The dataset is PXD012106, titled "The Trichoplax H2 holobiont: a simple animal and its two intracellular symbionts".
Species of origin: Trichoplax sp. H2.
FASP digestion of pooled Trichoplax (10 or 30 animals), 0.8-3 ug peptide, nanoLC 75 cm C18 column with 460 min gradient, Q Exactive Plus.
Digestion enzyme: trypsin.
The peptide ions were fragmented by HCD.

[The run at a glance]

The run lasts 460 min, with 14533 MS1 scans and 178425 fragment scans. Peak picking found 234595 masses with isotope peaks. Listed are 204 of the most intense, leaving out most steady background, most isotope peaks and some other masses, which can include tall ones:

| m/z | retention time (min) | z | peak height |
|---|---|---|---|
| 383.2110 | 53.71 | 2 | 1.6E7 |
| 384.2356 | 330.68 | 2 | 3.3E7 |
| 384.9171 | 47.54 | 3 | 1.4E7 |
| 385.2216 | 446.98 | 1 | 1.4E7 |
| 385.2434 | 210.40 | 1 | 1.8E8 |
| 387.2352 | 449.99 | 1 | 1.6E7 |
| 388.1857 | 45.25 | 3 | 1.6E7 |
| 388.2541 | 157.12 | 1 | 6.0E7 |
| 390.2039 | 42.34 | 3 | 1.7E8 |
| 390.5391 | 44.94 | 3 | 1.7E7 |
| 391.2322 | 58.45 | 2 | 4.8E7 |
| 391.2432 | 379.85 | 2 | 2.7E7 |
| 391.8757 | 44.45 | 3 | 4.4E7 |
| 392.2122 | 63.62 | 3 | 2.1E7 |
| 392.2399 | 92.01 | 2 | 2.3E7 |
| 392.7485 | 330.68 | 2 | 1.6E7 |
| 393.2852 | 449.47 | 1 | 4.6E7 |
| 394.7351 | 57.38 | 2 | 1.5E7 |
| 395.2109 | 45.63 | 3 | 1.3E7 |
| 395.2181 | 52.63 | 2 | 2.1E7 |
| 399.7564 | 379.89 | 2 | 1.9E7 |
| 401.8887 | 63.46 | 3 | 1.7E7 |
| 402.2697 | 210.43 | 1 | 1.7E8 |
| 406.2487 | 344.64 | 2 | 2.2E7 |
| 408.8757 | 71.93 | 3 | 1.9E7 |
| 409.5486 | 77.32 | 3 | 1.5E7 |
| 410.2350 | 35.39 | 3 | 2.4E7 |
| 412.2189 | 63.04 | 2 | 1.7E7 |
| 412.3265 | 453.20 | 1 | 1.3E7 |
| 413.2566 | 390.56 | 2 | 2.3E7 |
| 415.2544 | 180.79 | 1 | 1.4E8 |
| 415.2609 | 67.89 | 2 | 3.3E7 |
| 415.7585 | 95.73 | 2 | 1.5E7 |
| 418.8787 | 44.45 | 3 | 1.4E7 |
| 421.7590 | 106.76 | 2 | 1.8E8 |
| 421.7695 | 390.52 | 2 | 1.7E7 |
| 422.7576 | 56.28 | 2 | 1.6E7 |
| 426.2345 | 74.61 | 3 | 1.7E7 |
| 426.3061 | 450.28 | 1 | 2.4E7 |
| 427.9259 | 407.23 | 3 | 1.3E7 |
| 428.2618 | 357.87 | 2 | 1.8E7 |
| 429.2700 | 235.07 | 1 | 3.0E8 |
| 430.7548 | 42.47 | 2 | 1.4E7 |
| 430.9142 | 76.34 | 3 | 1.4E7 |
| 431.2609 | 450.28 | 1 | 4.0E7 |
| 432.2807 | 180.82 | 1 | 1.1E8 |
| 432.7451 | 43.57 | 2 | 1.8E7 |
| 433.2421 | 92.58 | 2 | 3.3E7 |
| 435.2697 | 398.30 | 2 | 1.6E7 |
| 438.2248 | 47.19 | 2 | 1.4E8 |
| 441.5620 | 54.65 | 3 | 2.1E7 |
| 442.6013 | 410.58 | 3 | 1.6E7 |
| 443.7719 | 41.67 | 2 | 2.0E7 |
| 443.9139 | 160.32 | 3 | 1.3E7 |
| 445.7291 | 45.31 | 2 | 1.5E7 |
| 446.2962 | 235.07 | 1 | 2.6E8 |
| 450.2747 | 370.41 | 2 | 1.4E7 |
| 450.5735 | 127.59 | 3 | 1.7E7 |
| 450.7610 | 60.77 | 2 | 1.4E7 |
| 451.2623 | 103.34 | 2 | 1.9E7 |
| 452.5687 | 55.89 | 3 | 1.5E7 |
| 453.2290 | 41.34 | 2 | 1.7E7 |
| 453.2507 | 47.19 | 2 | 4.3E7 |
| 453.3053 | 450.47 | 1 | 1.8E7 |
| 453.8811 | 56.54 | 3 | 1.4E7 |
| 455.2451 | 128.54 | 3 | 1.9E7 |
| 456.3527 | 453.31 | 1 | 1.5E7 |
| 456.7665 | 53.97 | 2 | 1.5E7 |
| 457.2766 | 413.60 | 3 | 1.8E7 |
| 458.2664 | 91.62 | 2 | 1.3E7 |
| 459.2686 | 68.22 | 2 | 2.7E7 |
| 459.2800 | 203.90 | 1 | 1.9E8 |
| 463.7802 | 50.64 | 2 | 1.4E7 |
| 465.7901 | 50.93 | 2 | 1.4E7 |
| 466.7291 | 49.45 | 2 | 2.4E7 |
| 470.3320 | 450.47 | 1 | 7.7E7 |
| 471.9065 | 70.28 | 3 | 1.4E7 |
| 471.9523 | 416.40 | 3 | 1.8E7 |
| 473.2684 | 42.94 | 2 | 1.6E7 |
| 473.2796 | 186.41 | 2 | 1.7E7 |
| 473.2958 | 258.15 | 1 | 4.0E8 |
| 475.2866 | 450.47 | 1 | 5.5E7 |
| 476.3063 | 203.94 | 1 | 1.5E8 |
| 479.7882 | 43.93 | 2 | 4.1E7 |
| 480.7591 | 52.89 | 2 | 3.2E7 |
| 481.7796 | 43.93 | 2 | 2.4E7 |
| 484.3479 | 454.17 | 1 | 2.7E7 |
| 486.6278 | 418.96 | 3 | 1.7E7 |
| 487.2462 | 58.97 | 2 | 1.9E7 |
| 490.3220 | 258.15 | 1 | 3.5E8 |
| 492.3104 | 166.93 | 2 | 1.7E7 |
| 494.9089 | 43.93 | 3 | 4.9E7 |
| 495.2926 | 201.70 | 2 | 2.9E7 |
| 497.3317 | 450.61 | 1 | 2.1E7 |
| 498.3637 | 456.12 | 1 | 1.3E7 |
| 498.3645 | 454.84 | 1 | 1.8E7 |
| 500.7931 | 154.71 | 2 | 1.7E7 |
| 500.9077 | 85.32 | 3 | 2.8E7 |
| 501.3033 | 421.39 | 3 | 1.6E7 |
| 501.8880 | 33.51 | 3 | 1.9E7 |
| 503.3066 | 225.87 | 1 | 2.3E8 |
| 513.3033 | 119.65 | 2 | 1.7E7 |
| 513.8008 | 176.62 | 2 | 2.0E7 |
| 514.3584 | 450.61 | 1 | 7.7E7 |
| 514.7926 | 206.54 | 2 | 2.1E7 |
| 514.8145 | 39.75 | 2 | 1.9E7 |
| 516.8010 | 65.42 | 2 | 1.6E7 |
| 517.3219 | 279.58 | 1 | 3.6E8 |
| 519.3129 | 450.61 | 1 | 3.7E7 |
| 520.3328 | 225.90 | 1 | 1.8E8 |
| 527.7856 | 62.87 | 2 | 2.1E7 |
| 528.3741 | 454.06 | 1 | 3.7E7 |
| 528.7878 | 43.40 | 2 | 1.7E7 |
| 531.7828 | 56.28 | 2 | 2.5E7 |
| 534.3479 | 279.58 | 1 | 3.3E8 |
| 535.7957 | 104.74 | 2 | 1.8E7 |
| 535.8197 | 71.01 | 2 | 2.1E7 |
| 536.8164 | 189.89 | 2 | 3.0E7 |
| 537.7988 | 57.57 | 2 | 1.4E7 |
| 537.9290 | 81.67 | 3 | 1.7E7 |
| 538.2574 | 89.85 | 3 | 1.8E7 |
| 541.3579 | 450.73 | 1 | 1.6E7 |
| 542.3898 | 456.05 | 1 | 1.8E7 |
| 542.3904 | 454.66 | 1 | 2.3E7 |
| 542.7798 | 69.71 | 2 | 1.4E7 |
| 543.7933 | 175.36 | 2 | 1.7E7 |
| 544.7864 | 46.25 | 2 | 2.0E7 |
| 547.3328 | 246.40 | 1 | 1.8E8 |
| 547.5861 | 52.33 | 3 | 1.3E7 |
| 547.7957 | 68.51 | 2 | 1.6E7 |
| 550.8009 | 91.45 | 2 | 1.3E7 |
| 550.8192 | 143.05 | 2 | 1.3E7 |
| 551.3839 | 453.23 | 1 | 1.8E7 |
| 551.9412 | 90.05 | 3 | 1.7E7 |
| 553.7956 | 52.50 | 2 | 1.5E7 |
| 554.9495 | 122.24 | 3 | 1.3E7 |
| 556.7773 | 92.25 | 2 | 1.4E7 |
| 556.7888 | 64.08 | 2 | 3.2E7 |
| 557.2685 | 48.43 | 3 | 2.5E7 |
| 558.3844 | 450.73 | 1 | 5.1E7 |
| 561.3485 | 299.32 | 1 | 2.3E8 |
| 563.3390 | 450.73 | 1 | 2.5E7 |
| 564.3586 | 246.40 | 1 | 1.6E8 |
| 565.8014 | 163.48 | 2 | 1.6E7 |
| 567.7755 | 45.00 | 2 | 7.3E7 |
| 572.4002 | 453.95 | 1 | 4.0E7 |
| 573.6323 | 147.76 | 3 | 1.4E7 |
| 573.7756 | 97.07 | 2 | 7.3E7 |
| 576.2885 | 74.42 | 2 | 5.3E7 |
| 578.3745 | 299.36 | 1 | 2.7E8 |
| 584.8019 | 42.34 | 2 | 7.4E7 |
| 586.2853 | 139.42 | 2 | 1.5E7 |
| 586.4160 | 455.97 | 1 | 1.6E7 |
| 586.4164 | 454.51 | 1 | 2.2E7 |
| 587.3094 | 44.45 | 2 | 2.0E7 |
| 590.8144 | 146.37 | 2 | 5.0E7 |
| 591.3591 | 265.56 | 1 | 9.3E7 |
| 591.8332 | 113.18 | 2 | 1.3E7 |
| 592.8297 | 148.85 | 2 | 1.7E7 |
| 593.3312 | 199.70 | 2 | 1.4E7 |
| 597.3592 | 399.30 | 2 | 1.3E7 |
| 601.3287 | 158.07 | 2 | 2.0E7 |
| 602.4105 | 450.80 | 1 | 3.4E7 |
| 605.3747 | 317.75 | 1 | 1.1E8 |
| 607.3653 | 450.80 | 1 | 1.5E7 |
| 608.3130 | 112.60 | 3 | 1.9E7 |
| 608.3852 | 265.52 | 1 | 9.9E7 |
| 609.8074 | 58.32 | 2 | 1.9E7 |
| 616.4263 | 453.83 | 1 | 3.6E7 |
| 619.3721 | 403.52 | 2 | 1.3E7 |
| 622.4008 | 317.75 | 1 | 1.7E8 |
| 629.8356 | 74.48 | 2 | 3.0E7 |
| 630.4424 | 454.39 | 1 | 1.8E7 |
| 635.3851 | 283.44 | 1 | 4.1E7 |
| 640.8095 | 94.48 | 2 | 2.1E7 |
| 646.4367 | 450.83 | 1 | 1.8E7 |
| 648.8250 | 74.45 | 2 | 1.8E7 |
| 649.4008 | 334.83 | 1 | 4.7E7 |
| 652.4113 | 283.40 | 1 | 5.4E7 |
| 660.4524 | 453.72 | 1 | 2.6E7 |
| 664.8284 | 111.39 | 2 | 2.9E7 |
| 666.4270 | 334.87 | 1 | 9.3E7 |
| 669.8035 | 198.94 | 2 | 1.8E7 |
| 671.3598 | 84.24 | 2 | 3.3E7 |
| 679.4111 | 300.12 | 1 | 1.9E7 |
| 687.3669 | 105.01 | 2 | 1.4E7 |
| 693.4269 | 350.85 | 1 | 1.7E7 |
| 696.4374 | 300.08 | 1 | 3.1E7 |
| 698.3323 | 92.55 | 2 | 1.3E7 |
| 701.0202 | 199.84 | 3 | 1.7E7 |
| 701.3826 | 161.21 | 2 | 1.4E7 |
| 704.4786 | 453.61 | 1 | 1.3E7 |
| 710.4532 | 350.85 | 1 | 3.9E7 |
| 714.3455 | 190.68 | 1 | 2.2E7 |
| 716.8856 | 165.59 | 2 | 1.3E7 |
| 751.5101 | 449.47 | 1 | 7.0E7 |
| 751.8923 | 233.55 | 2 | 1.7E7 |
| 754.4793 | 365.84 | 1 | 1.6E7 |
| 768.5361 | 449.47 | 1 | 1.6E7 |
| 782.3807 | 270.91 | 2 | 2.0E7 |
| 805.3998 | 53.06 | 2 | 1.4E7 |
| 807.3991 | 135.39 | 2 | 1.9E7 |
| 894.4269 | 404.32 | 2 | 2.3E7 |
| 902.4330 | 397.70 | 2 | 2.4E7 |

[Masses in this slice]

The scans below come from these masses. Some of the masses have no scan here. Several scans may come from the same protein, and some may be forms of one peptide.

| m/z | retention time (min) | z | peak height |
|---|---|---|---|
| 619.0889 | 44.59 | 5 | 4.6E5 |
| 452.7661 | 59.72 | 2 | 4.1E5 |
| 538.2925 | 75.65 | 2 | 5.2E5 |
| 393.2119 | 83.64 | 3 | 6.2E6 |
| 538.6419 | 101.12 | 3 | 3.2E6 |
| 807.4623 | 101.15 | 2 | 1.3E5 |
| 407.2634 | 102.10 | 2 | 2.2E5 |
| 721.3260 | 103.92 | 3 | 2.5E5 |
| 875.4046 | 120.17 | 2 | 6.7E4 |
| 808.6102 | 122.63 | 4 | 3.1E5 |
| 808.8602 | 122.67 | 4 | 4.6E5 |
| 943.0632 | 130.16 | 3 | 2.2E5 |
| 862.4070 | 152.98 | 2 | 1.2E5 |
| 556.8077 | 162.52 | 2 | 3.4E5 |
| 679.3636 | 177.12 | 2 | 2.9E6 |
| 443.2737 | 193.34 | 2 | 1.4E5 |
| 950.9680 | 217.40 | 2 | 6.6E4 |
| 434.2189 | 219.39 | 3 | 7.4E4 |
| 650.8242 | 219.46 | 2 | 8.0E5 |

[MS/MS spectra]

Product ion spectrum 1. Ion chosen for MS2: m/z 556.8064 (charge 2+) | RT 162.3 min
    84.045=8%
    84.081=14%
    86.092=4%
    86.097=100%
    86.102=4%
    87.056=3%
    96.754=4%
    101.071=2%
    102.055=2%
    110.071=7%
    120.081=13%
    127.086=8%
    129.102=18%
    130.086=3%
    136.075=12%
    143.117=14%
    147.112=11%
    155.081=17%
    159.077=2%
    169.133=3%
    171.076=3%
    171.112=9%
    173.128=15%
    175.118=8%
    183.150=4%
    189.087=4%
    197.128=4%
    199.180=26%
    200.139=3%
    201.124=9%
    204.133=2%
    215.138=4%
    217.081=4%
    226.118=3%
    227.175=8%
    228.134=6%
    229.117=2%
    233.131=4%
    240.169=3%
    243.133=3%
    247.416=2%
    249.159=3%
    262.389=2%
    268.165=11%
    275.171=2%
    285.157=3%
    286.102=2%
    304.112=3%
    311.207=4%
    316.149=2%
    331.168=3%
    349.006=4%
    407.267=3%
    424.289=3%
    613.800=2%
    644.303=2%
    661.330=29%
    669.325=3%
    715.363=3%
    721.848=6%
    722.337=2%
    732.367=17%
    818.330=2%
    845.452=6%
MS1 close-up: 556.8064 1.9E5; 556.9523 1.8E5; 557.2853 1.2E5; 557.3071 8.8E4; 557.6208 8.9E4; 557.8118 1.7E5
ID: GPLLAPPYER [0.45]
Source protein: DNA topoisomerase I (TRIADDRAFT_30199, B3S6N7, Trichoplax adhaerens), if the peptide is right
Annotation:
- 84.045: E-H2O immonium
- 86.097: L/I immonium
- 102.055: E immonium
- 127.086: a2
- 136.075: Y immonium
- 155.081: b2
- 175.118: y1
- 199.180: LL-CO internal
- 227.175: LL internal
- 240.169: a3
- 268.165: b3
- 331.168: y5++
- 644.303: y5-NH3
- 661.330: y5
- 732.367: y6
- 845.452: y7

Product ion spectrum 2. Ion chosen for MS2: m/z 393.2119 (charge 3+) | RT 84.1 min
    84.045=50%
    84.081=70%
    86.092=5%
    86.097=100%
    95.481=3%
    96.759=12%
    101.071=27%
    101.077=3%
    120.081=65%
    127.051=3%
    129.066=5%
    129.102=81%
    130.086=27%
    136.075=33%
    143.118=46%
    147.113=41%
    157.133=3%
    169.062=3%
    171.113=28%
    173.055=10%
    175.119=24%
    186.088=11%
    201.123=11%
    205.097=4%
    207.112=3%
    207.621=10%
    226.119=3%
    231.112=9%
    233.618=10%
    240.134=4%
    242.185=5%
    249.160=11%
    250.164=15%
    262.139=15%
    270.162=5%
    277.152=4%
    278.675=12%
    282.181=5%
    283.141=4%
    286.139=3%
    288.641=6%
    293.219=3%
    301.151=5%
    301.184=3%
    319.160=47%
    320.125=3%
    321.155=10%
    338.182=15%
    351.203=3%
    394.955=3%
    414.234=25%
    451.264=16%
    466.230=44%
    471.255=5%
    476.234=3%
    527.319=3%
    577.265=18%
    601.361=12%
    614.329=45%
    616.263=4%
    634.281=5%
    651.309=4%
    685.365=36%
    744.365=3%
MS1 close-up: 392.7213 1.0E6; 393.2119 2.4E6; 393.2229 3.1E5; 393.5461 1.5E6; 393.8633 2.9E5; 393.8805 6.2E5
ID: KAVDFNAAVDK [0.60]
Source protein: Small ribosomal subunit protein uS5m (TRIADDRAFT_59764, B3S6D2, Trichoplax adhaerens), if the peptide is right
Annotation:
- 84.081: K-NH3 immonium
- 120.081: F immonium
- 129.102: y1-H2O
- 130.086: y1-NH3
- 147.113: y1
- 207.621: b4++
- 262.139: y2
- 282.181: b3-NH3
- 414.234: b4

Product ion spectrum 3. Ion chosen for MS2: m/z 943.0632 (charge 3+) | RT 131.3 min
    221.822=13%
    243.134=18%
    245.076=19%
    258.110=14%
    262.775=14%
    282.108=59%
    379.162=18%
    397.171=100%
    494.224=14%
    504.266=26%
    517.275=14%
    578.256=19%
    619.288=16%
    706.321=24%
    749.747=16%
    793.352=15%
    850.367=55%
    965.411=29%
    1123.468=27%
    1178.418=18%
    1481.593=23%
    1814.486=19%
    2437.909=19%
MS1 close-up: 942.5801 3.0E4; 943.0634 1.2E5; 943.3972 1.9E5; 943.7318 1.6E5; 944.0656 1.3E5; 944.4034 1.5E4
ID: DSPPPPQGQNADAAGDGESADGSSDKDEL [0.90]
Source protein: Endoplasmic reticulum chaperone BIP (TRIADDRAFT_63625, B3RNC0, Trichoplax adhaerens)
Annotation:
- 243.134: y2-H2O
- 245.076: DE internal
- 282.108: b3-H2O
- 379.162: b4-H2O
- 397.171: b4
- 494.224: b5
- 504.266: y4
- 517.275: PPPPQ internal
- 619.288: y5
- 706.321: y6
- 793.352: y7
- 850.367: y8
- 965.411: y9
- 1123.468: y11
- 1481.593: y15

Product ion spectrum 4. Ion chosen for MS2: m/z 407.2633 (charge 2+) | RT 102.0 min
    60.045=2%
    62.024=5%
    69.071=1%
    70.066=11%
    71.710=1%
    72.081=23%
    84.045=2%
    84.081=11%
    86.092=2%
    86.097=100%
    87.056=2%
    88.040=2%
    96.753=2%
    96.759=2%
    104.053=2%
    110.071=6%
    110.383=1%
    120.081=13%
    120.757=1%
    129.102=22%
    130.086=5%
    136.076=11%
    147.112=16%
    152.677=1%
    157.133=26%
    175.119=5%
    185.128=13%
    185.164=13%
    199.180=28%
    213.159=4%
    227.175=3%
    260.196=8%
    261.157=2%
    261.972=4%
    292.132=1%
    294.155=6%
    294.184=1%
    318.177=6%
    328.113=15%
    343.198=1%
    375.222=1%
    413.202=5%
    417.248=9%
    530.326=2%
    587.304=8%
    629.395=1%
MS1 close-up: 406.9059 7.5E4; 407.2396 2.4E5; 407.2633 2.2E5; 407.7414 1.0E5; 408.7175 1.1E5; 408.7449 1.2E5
ID: ALVIVGNK [0.99]
Source protein: Small ribosomal subunit protein uS5m (TRIADDRAFT_59764, B3S6D2, Trichoplax adhaerens)
Annotation:
- 72.081: V immonium
- 84.081: K-NH3 immonium
- 86.097: L/I immonium
- 87.056: N immonium
- 129.102: y1-H2O
- 130.086: y1-NH3
- 147.112: y1
- 157.133: a2
- 185.128: b2
- 185.164: LV-CO internal
- 213.159: LV internal
- 261.157: y2
- 318.177: y3
- 417.248: y4
- 530.326: y5
- 629.395: y6

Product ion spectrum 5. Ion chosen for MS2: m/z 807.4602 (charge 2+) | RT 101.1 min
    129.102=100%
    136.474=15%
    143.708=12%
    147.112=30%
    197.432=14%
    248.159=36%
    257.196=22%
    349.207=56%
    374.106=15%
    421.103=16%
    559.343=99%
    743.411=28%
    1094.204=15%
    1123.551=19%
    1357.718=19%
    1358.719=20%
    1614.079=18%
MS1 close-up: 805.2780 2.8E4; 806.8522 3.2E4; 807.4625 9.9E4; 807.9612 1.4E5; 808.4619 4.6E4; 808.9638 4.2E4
ID: KKELDDVVQPITTK [0.90]
Source protein: Endoplasmic reticulum chaperone BIP (TRIADDRAFT_63625, B3RNC0, Trichoplax adhaerens)
Annotation:
- 129.102: y1-H2O
- 147.112: y1
- 248.159: y2
- 257.196: b2
- 349.207: y3
- 559.343: y5
- 743.411: y13++
- 1357.718: y12
- 1358.719: y12 iso1

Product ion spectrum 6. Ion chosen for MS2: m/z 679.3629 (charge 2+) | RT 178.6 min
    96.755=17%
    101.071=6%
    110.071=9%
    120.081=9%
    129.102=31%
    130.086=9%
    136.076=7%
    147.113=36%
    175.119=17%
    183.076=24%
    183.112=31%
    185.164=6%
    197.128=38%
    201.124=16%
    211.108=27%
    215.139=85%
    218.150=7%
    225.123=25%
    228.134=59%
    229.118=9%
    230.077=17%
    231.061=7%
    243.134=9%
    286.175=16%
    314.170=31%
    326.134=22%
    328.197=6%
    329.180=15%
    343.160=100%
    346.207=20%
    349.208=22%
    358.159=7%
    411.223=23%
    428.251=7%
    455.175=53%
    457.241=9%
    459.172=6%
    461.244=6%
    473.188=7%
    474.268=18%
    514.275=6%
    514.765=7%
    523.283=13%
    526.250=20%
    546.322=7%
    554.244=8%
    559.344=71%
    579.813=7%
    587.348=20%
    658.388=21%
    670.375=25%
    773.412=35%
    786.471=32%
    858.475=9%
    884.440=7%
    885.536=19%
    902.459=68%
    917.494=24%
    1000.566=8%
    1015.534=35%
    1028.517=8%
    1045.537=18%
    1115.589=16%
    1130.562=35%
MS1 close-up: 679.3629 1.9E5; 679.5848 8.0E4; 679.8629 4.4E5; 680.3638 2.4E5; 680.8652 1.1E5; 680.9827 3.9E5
Compared with scan 5, the neutral mass is about 256.19 Da lighter. The peaks in common include that scan's y1, y3 and y5.
ID: ELDDVVQPITTK [0.99]
Source protein: Endoplasmic reticulum chaperone BIP (TRIADDRAFT_63625, B3RNC0, Trichoplax adhaerens)
Annotation:
- 101.071: Q immonium
- 129.102: y1-H2O
- 130.086: y1-NH3
- 147.113: y1
- 215.139: a2
- 225.123: b2-H2O
- 243.134: b2
- 314.170: DVV internal
- 349.208: y3
- 358.159: b3
- 455.175: b4-H2O
- 473.188: b4
- 554.244: b5-H2O
- 559.344: y5
- 670.375: y6-NH3
- 786.471: y7
- 885.536: y8
- 1000.566: y9
- 1115.589: y10
Probably mixed in: LNDLEDALQQAK, 2+, precursor 679.35. Ions: y2 218.150, b2 228.134, b3 343.160, y3 346.207, y4 474.268, y5 587.348, y6 658.388, y7 773.412, b8 884.440, y8 902.459, y9 1015.534, y10 1130.562

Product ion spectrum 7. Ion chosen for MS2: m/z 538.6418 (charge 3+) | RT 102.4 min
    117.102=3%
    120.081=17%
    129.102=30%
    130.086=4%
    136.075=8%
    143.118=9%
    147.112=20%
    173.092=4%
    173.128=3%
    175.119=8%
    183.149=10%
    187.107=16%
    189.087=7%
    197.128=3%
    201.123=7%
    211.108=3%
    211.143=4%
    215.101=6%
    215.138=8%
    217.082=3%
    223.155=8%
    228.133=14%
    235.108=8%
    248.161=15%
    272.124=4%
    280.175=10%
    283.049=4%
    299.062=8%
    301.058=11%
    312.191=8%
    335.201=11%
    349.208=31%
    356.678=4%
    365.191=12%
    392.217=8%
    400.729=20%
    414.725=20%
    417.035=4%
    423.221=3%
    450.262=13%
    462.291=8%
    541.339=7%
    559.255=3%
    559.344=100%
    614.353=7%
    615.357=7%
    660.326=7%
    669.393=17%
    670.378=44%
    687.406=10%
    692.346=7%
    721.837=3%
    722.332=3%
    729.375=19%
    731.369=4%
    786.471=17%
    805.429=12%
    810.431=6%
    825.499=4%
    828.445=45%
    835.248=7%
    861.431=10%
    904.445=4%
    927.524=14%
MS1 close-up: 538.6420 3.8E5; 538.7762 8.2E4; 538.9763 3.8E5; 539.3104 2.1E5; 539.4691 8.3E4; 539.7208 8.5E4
Same neutral mass as scan 5, at another charge. Shared peaks include scan 5's y1, y2, y3 and y5.
ID: KKELDDVVQPITTK [0.99]
Source protein: Endoplasmic reticulum chaperone BIP (TRIADDRAFT_63625, B3RNC0, Trichoplax adhaerens)
Annotation:
- 129.102: b2++
- 130.086: y1-NH3
- 147.112: y1
- 183.149: PI-CO internal
- 187.107: DV-CO internal
- 197.128: IT-H2O internal
- 211.143: PI internal
- 215.101: DV internal
- 215.138: IT internal
- 228.133: VQ internal
- 248.161: y2
- 280.175: y5++
- 312.191: PIT internal
- 335.201: y6-H2O++
- 349.208: y3
- 356.678: b6-NH3++
- 365.191: b6++
- 414.725: b7++
- 462.291: y4
- 541.339: y5-H2O
- 559.344: y5
- 614.353: b5
- 669.393: y6-H2O
- 670.378: y6-NH3
- 687.406: y6
- 729.375: b6
- 786.471: y7
- 810.431: b7-H2O
- 828.445: b7
- 927.524: b8

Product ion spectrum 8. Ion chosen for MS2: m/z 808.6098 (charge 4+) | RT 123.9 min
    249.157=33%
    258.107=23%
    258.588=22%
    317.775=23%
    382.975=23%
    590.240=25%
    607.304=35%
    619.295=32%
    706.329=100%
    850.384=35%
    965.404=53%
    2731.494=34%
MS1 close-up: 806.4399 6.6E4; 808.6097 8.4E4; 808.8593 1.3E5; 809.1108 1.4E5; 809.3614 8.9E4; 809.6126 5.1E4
Relative to scan 3, the neutral mass is about 404.24 Da heavier. The peaks in common include scan 3's y5, y6, y8 and y9.
ID: LYKDSPPPPQGQNADAAGDGESADGSSDKDEL [0.60]
Source protein: Endoplasmic reticulum chaperone BIP (TRIADDRAFT_63625, B3RNC0, Trichoplax adhaerens), if the peptide is right
Annotation:
- 249.157: a2
- 258.107: ADA internal
- 607.304: b5
- 619.295: y5
- 706.329: y6
- 850.384: y8
- 965.404: y9

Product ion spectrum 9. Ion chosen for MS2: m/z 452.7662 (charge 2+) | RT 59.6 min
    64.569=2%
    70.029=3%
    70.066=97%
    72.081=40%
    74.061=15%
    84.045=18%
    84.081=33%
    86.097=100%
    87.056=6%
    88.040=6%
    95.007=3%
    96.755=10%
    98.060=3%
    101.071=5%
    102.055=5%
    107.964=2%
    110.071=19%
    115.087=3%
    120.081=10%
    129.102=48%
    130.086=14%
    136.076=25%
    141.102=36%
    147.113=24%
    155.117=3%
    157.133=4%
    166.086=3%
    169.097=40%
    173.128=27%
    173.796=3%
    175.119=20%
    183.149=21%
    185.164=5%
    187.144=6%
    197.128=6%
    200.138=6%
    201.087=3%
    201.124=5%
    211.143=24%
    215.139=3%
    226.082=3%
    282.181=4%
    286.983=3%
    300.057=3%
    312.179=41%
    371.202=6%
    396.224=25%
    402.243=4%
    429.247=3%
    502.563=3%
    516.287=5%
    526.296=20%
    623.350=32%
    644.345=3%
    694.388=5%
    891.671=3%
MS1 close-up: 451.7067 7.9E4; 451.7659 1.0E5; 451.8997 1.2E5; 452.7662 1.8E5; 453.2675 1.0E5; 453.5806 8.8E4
ID: LPAPPPGQK [0.99]
Source protein: DNA topoisomerase I (TRIADDRAFT_30199, B3S6N7, Trichoplax adhaerens)
Annotation:
- 70.066: P immonium
- 84.045: Q-NH3 immonium
- 84.081: K-NH3 immonium
- 86.097: L/I immonium
- 101.071: Q immonium
- 129.102: y1-H2O
- 130.086: y1-NH3
- 141.102: PA-CO internal
- 147.113: y1
- 169.097: PA internal
- 183.149: a2
- 211.143: b2
- 282.181: b3
- 312.179: y6++
- 396.224: y8++
- 429.247: y4
- 526.296: y5
- 623.350: y6
- 694.388: y7

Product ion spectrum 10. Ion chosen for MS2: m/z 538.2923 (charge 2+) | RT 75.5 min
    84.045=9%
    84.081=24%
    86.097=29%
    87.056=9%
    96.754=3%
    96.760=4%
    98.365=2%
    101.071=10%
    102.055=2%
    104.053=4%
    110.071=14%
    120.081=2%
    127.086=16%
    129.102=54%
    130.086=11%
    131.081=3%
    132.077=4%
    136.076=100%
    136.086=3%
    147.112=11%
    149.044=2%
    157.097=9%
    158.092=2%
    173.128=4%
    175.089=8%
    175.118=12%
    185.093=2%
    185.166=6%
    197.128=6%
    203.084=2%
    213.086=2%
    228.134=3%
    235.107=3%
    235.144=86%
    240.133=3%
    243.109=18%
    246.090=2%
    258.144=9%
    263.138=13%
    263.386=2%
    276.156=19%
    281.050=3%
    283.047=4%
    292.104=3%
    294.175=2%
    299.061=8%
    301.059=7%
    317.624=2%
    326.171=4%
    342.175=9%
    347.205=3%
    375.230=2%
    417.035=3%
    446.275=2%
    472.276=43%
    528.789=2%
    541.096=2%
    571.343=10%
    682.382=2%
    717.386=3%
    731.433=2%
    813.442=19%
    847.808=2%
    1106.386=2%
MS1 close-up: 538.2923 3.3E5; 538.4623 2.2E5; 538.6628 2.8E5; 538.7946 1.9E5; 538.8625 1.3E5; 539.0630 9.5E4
ID: YVNQVPVEK [0.99]
Source protein: DNA topoisomerase I (TRIADDRAFT_30199, B3S6N7, Trichoplax adhaerens)
Annotation:
- 84.045: E-H2O immonium
- 84.081: K-NH3 immonium
- 87.056: N immonium
- 101.071: Q immonium
- 102.055: E immonium
- 129.102: y1-H2O
- 130.086: y1-NH3
- 136.076: Y immonium
- 147.112: y1
- 197.128: VP internal
- 228.134: QV internal
- 235.144: a2
- 243.109: NQ internal
- 258.144: y2-H2O
- 263.138: b2
- 276.156: y2
- 326.171: PVE internal
- 342.175: VNQ internal
- 472.276: y4
- 571.343: y5
- 682.382: y6-NH3
- 813.442: y7

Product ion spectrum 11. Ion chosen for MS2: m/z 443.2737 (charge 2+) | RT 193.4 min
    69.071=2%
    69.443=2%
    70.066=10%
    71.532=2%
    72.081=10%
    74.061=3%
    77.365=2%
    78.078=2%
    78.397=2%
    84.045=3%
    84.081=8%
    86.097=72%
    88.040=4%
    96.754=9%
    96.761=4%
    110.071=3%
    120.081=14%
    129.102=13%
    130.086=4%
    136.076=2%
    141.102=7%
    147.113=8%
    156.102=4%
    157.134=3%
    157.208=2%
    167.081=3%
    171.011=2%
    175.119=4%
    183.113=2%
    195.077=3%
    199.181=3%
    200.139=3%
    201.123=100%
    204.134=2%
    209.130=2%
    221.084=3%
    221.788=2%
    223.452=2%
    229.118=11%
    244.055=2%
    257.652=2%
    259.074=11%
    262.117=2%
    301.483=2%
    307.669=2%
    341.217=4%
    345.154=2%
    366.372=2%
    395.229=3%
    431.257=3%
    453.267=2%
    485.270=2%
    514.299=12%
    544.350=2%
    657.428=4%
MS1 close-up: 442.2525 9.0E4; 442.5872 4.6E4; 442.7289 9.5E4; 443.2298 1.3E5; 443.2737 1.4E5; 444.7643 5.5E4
ID: DIIINIGK [0.98]
Source protein: DNA topoisomerase I (TRIADDRAFT_30199, B3S6N7, Trichoplax adhaerens)
Annotation:
- 84.081: K-NH3 immonium
- 86.097: L/I immonium
- 88.040: a1
- 129.102: y1-H2O
- 130.086: y1-NH3
- 147.113: y1
- 201.123: a2
- 204.134: y2
- 229.118: b2
- 341.217: IIN internal
- 431.257: y4
- 544.350: y5
- 657.428: y6

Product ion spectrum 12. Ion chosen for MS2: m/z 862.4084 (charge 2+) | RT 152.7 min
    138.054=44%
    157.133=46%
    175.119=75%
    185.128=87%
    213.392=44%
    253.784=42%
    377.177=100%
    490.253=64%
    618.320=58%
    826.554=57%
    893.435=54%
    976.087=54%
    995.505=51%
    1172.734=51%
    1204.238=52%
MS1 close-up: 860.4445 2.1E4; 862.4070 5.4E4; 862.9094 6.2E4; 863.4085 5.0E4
ID: ALQC[Carbamidomethyl]QETFQQLSDR [0.90]
Source protein: Small ribosomal subunit protein uS5m (TRIADDRAFT_59764, B3S6D2, Trichoplax adhaerens)
Annotation:
- 157.133: a2
- 175.119: y1
- 185.128: b2
- 377.177: y3
- 618.320: y5

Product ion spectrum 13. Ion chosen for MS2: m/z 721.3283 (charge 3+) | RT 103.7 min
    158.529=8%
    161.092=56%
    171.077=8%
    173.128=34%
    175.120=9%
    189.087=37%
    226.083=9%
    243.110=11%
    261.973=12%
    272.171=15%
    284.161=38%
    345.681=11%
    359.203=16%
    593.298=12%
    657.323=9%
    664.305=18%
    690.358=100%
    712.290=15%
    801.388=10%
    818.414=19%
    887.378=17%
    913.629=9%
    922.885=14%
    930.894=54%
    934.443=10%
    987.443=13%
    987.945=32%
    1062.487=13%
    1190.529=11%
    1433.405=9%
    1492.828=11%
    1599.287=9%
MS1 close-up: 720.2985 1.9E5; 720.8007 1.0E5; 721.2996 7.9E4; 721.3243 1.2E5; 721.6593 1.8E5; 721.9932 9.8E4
ID: TSLSSTEEHQEDQPSFSPR [0.99]
Source protein: Small ribosomal subunit protein uS5m (TRIADDRAFT_59764, B3S6D2, Trichoplax adhaerens)
Annotation:
- 161.092: a2
- 171.077: b2-H2O
- 175.120: y1
- 189.087: b2
- 272.171: y2
- 284.161: b3-H2O
- 345.681: y6++
- 359.203: y3
- 593.298: y5
- 664.305: y11++
- 690.358: y6
- 801.388: y7-NH3
- 818.414: y7
- 887.378: y15++
- 930.894: y16++
- 987.443: y17++
- 1062.487: y9
- 1190.529: y10

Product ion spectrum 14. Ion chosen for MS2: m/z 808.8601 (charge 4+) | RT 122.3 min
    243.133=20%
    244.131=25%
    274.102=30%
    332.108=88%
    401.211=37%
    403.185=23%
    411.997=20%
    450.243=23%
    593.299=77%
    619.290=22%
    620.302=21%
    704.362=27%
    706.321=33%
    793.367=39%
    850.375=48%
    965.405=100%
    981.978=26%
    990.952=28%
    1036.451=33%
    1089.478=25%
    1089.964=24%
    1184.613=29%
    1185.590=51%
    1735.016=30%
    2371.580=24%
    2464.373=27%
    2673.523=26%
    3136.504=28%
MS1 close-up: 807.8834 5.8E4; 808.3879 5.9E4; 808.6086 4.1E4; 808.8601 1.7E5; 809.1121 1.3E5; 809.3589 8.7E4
ID: LYKDSPPPPQGQNADAAGDGESADGSSDKDEL with an M+1 precursor [0.75]; or LYKDSPPPPQGQN[Deamidated]ADAAGDGESADGSSDKDEL [0.10]
Source protein: Endoplasmic reticulum chaperone BIP (TRIADDRAFT_63625, B3RNC0, Trichoplax adhaerens)
Annotation for the first candidate:
- 243.133: y2-H2O
- 244.131: KD internal
- 274.102: GES internal
- 401.211: b7++
- 619.290: y5
- 704.362: b6
- 706.321: y6
- 793.367: y7
- 850.375: y8
- 965.405: y9
- 1036.451: y10
- 1089.478: b22-H2O++
- 1089.964: b22-NH3++

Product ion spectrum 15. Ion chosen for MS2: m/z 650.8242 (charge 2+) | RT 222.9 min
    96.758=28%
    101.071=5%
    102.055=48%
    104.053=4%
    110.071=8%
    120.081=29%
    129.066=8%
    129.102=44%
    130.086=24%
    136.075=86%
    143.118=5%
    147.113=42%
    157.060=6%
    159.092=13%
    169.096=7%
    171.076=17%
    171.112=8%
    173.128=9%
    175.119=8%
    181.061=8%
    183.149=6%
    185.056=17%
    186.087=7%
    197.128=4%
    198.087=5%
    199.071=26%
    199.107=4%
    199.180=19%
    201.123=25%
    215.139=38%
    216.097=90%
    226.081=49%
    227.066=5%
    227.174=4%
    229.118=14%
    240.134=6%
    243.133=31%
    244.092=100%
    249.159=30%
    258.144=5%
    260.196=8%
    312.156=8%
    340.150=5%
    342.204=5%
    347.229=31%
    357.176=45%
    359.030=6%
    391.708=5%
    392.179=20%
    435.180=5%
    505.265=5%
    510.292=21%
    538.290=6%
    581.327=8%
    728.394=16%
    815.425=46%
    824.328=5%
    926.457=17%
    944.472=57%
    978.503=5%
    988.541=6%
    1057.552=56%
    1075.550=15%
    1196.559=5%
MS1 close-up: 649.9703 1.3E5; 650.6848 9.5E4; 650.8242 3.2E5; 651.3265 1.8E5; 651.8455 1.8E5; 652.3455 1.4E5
ID: NELESFAYSLK [0.99]
Source protein: Endoplasmic reticulum chaperone BIP (TRIADDRAFT_63625, B3RNC0, Trichoplax adhaerens)
Annotation:
- 102.055: E immonium
- 120.081: F immonium
- 129.102: y1-H2O
- 130.086: y1-NH3
- 136.075: Y immonium
- 147.113: y1
- 173.128: SL-CO internal
- 201.123: SL internal
- 215.139: EL-CO internal
- 216.097: a2
- 226.081: b2-H2O
- 227.066: b2-NH3
- 243.133: EL internal
- 244.092: b2
- 260.196: y2
- 340.150: b3-NH3
- 347.229: y3
- 357.176: b3
- 510.292: y4
- 581.327: y5
- 728.394: y6
- 815.425: y7
- 926.457: y8-H2O
- 944.472: y8
- 1057.552: y9

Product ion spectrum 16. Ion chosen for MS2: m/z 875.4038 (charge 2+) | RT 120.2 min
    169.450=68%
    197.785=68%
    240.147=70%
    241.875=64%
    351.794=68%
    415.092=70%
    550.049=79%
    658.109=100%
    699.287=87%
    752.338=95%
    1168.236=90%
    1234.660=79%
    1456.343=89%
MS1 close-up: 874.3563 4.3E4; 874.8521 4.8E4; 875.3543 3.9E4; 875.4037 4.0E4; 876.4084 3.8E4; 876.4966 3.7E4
ID: IPTNIETDNYGNNER [0.60]
Source protein: RRM domain-containing protein (TRIADDRAFT_61835, B3SC35, Trichoplax adhaerens), if the peptide is right
Annotation:
- 752.338: y6

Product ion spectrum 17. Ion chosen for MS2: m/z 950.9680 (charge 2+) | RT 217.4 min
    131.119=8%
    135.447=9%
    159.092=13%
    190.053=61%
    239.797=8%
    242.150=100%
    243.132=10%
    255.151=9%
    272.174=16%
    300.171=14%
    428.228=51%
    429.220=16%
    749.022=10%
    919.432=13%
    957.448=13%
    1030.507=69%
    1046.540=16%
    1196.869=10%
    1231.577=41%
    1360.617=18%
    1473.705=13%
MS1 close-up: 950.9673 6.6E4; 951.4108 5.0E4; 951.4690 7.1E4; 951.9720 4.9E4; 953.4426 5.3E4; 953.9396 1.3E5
ID: IQWLESNPNAETEELK [0.90]
Source protein: Endoplasmic reticulum chaperone BIP (TRIADDRAFT_63625, B3RNC0, Trichoplax adhaerens)
Annotation:
- 159.092: W immonium
- 242.150: b2
- 243.132: LE internal
- 272.174: WL-CO internal
- 300.171: WL internal
- 428.228: b3
- 1030.507: y9
- 1231.577: y11
- 1360.617: y12
- 1473.705: y13

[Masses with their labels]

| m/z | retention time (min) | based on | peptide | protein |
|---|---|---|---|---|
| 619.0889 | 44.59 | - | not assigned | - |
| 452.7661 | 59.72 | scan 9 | LPAPPPGQK | DNA topoisomerase I (B3S6N7) |
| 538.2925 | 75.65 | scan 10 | YVNQVPVEK | DNA topoisomerase I (B3S6N7) |
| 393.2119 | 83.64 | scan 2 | KAVDFNAAVDK (uncertain) | Small ribosomal subunit protein uS5m (B3S6D2), if the peptide is right |
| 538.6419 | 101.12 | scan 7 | KKELDDVVQPITTK | Endoplasmic reticulum chaperone BIP (B3RNC0) |
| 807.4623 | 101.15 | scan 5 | KKELDDVVQPITTK | Endoplasmic reticulum chaperone BIP (B3RNC0) |
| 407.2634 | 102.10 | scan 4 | ALVIVGNK | Small ribosomal subunit protein uS5m (B3S6D2) |
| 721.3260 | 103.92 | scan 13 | TSLSSTEEHQEDQPSFSPR | Small ribosomal subunit protein uS5m (B3S6D2) |
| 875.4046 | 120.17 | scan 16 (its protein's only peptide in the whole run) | IPTNIETDNYGNNER (uncertain) | RRM domain-containing protein (B3SC35), if the peptide is right (rests on one peptide) |
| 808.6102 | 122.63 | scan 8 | LYKDSPPPPQGQNADAAGDGESADGSSDKDEL (uncertain) | Endoplasmic reticulum chaperone BIP (B3RNC0), if the peptide is right |
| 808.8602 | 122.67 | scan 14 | LYKDSPPPPQGQNADAAGDGESADGSSDKDEL with an M+1 precursor (uncertain) | Endoplasmic reticulum chaperone BIP (B3RNC0) |
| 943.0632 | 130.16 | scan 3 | DSPPPPQGQNADAAGDGESADGSSDKDEL | Endoplasmic reticulum chaperone BIP (B3RNC0) |
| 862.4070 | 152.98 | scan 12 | ALQC[Carbamidomethyl]QETFQQLSDR | Small ribosomal subunit protein uS5m (B3S6D2) |
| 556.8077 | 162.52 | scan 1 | GPLLAPPYER (only a guess) | DNA topoisomerase I (B3S6N7), if the peptide is right |
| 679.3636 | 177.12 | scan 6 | ELDDVVQPITTK | Endoplasmic reticulum chaperone BIP (B3RNC0) |
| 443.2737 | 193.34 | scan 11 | DIIINIGK | DNA topoisomerase I (B3S6N7) |
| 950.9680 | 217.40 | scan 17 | IQWLESNPNAETEELK | Endoplasmic reticulum chaperone BIP (B3RNC0) |
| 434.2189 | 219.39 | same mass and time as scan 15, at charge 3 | NELESFAYSLK | Endoplasmic reticulum chaperone BIP (B3RNC0) |
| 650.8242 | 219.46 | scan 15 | NELESFAYSLK | Endoplasmic reticulum chaperone BIP (B3RNC0) |

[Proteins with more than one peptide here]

- Scans 3, 5, 6, 7, 14, 15 and 17: 6 peptides of Endoplasmic reticulum chaperone BIP (TRIADDRAFT_63625, B3RNC0, Trichoplax adhaerens). These scans cover residues 564-574, 603-618 and 621-666 of its 666 residues. Scan 8 may belong here too.
- Scans 4, 12 and 13: 3 peptides of Small ribosomal subunit protein uS5m (TRIADDRAFT_59764, B3S6D2, Trichoplax adhaerens). These scans cover residues 108-126, 190-197 and 299-312 of its 358 residues. Scan 2 may belong here too.
- Scans 9, 10 and 11: 3 peptides of DNA topoisomerase I (TRIADDRAFT_30199, B3S6N7, Trichoplax adhaerens). These scans cover residues 176-183, 187-195 and 332-340 of its 560 residues. Scan 1 may belong here too.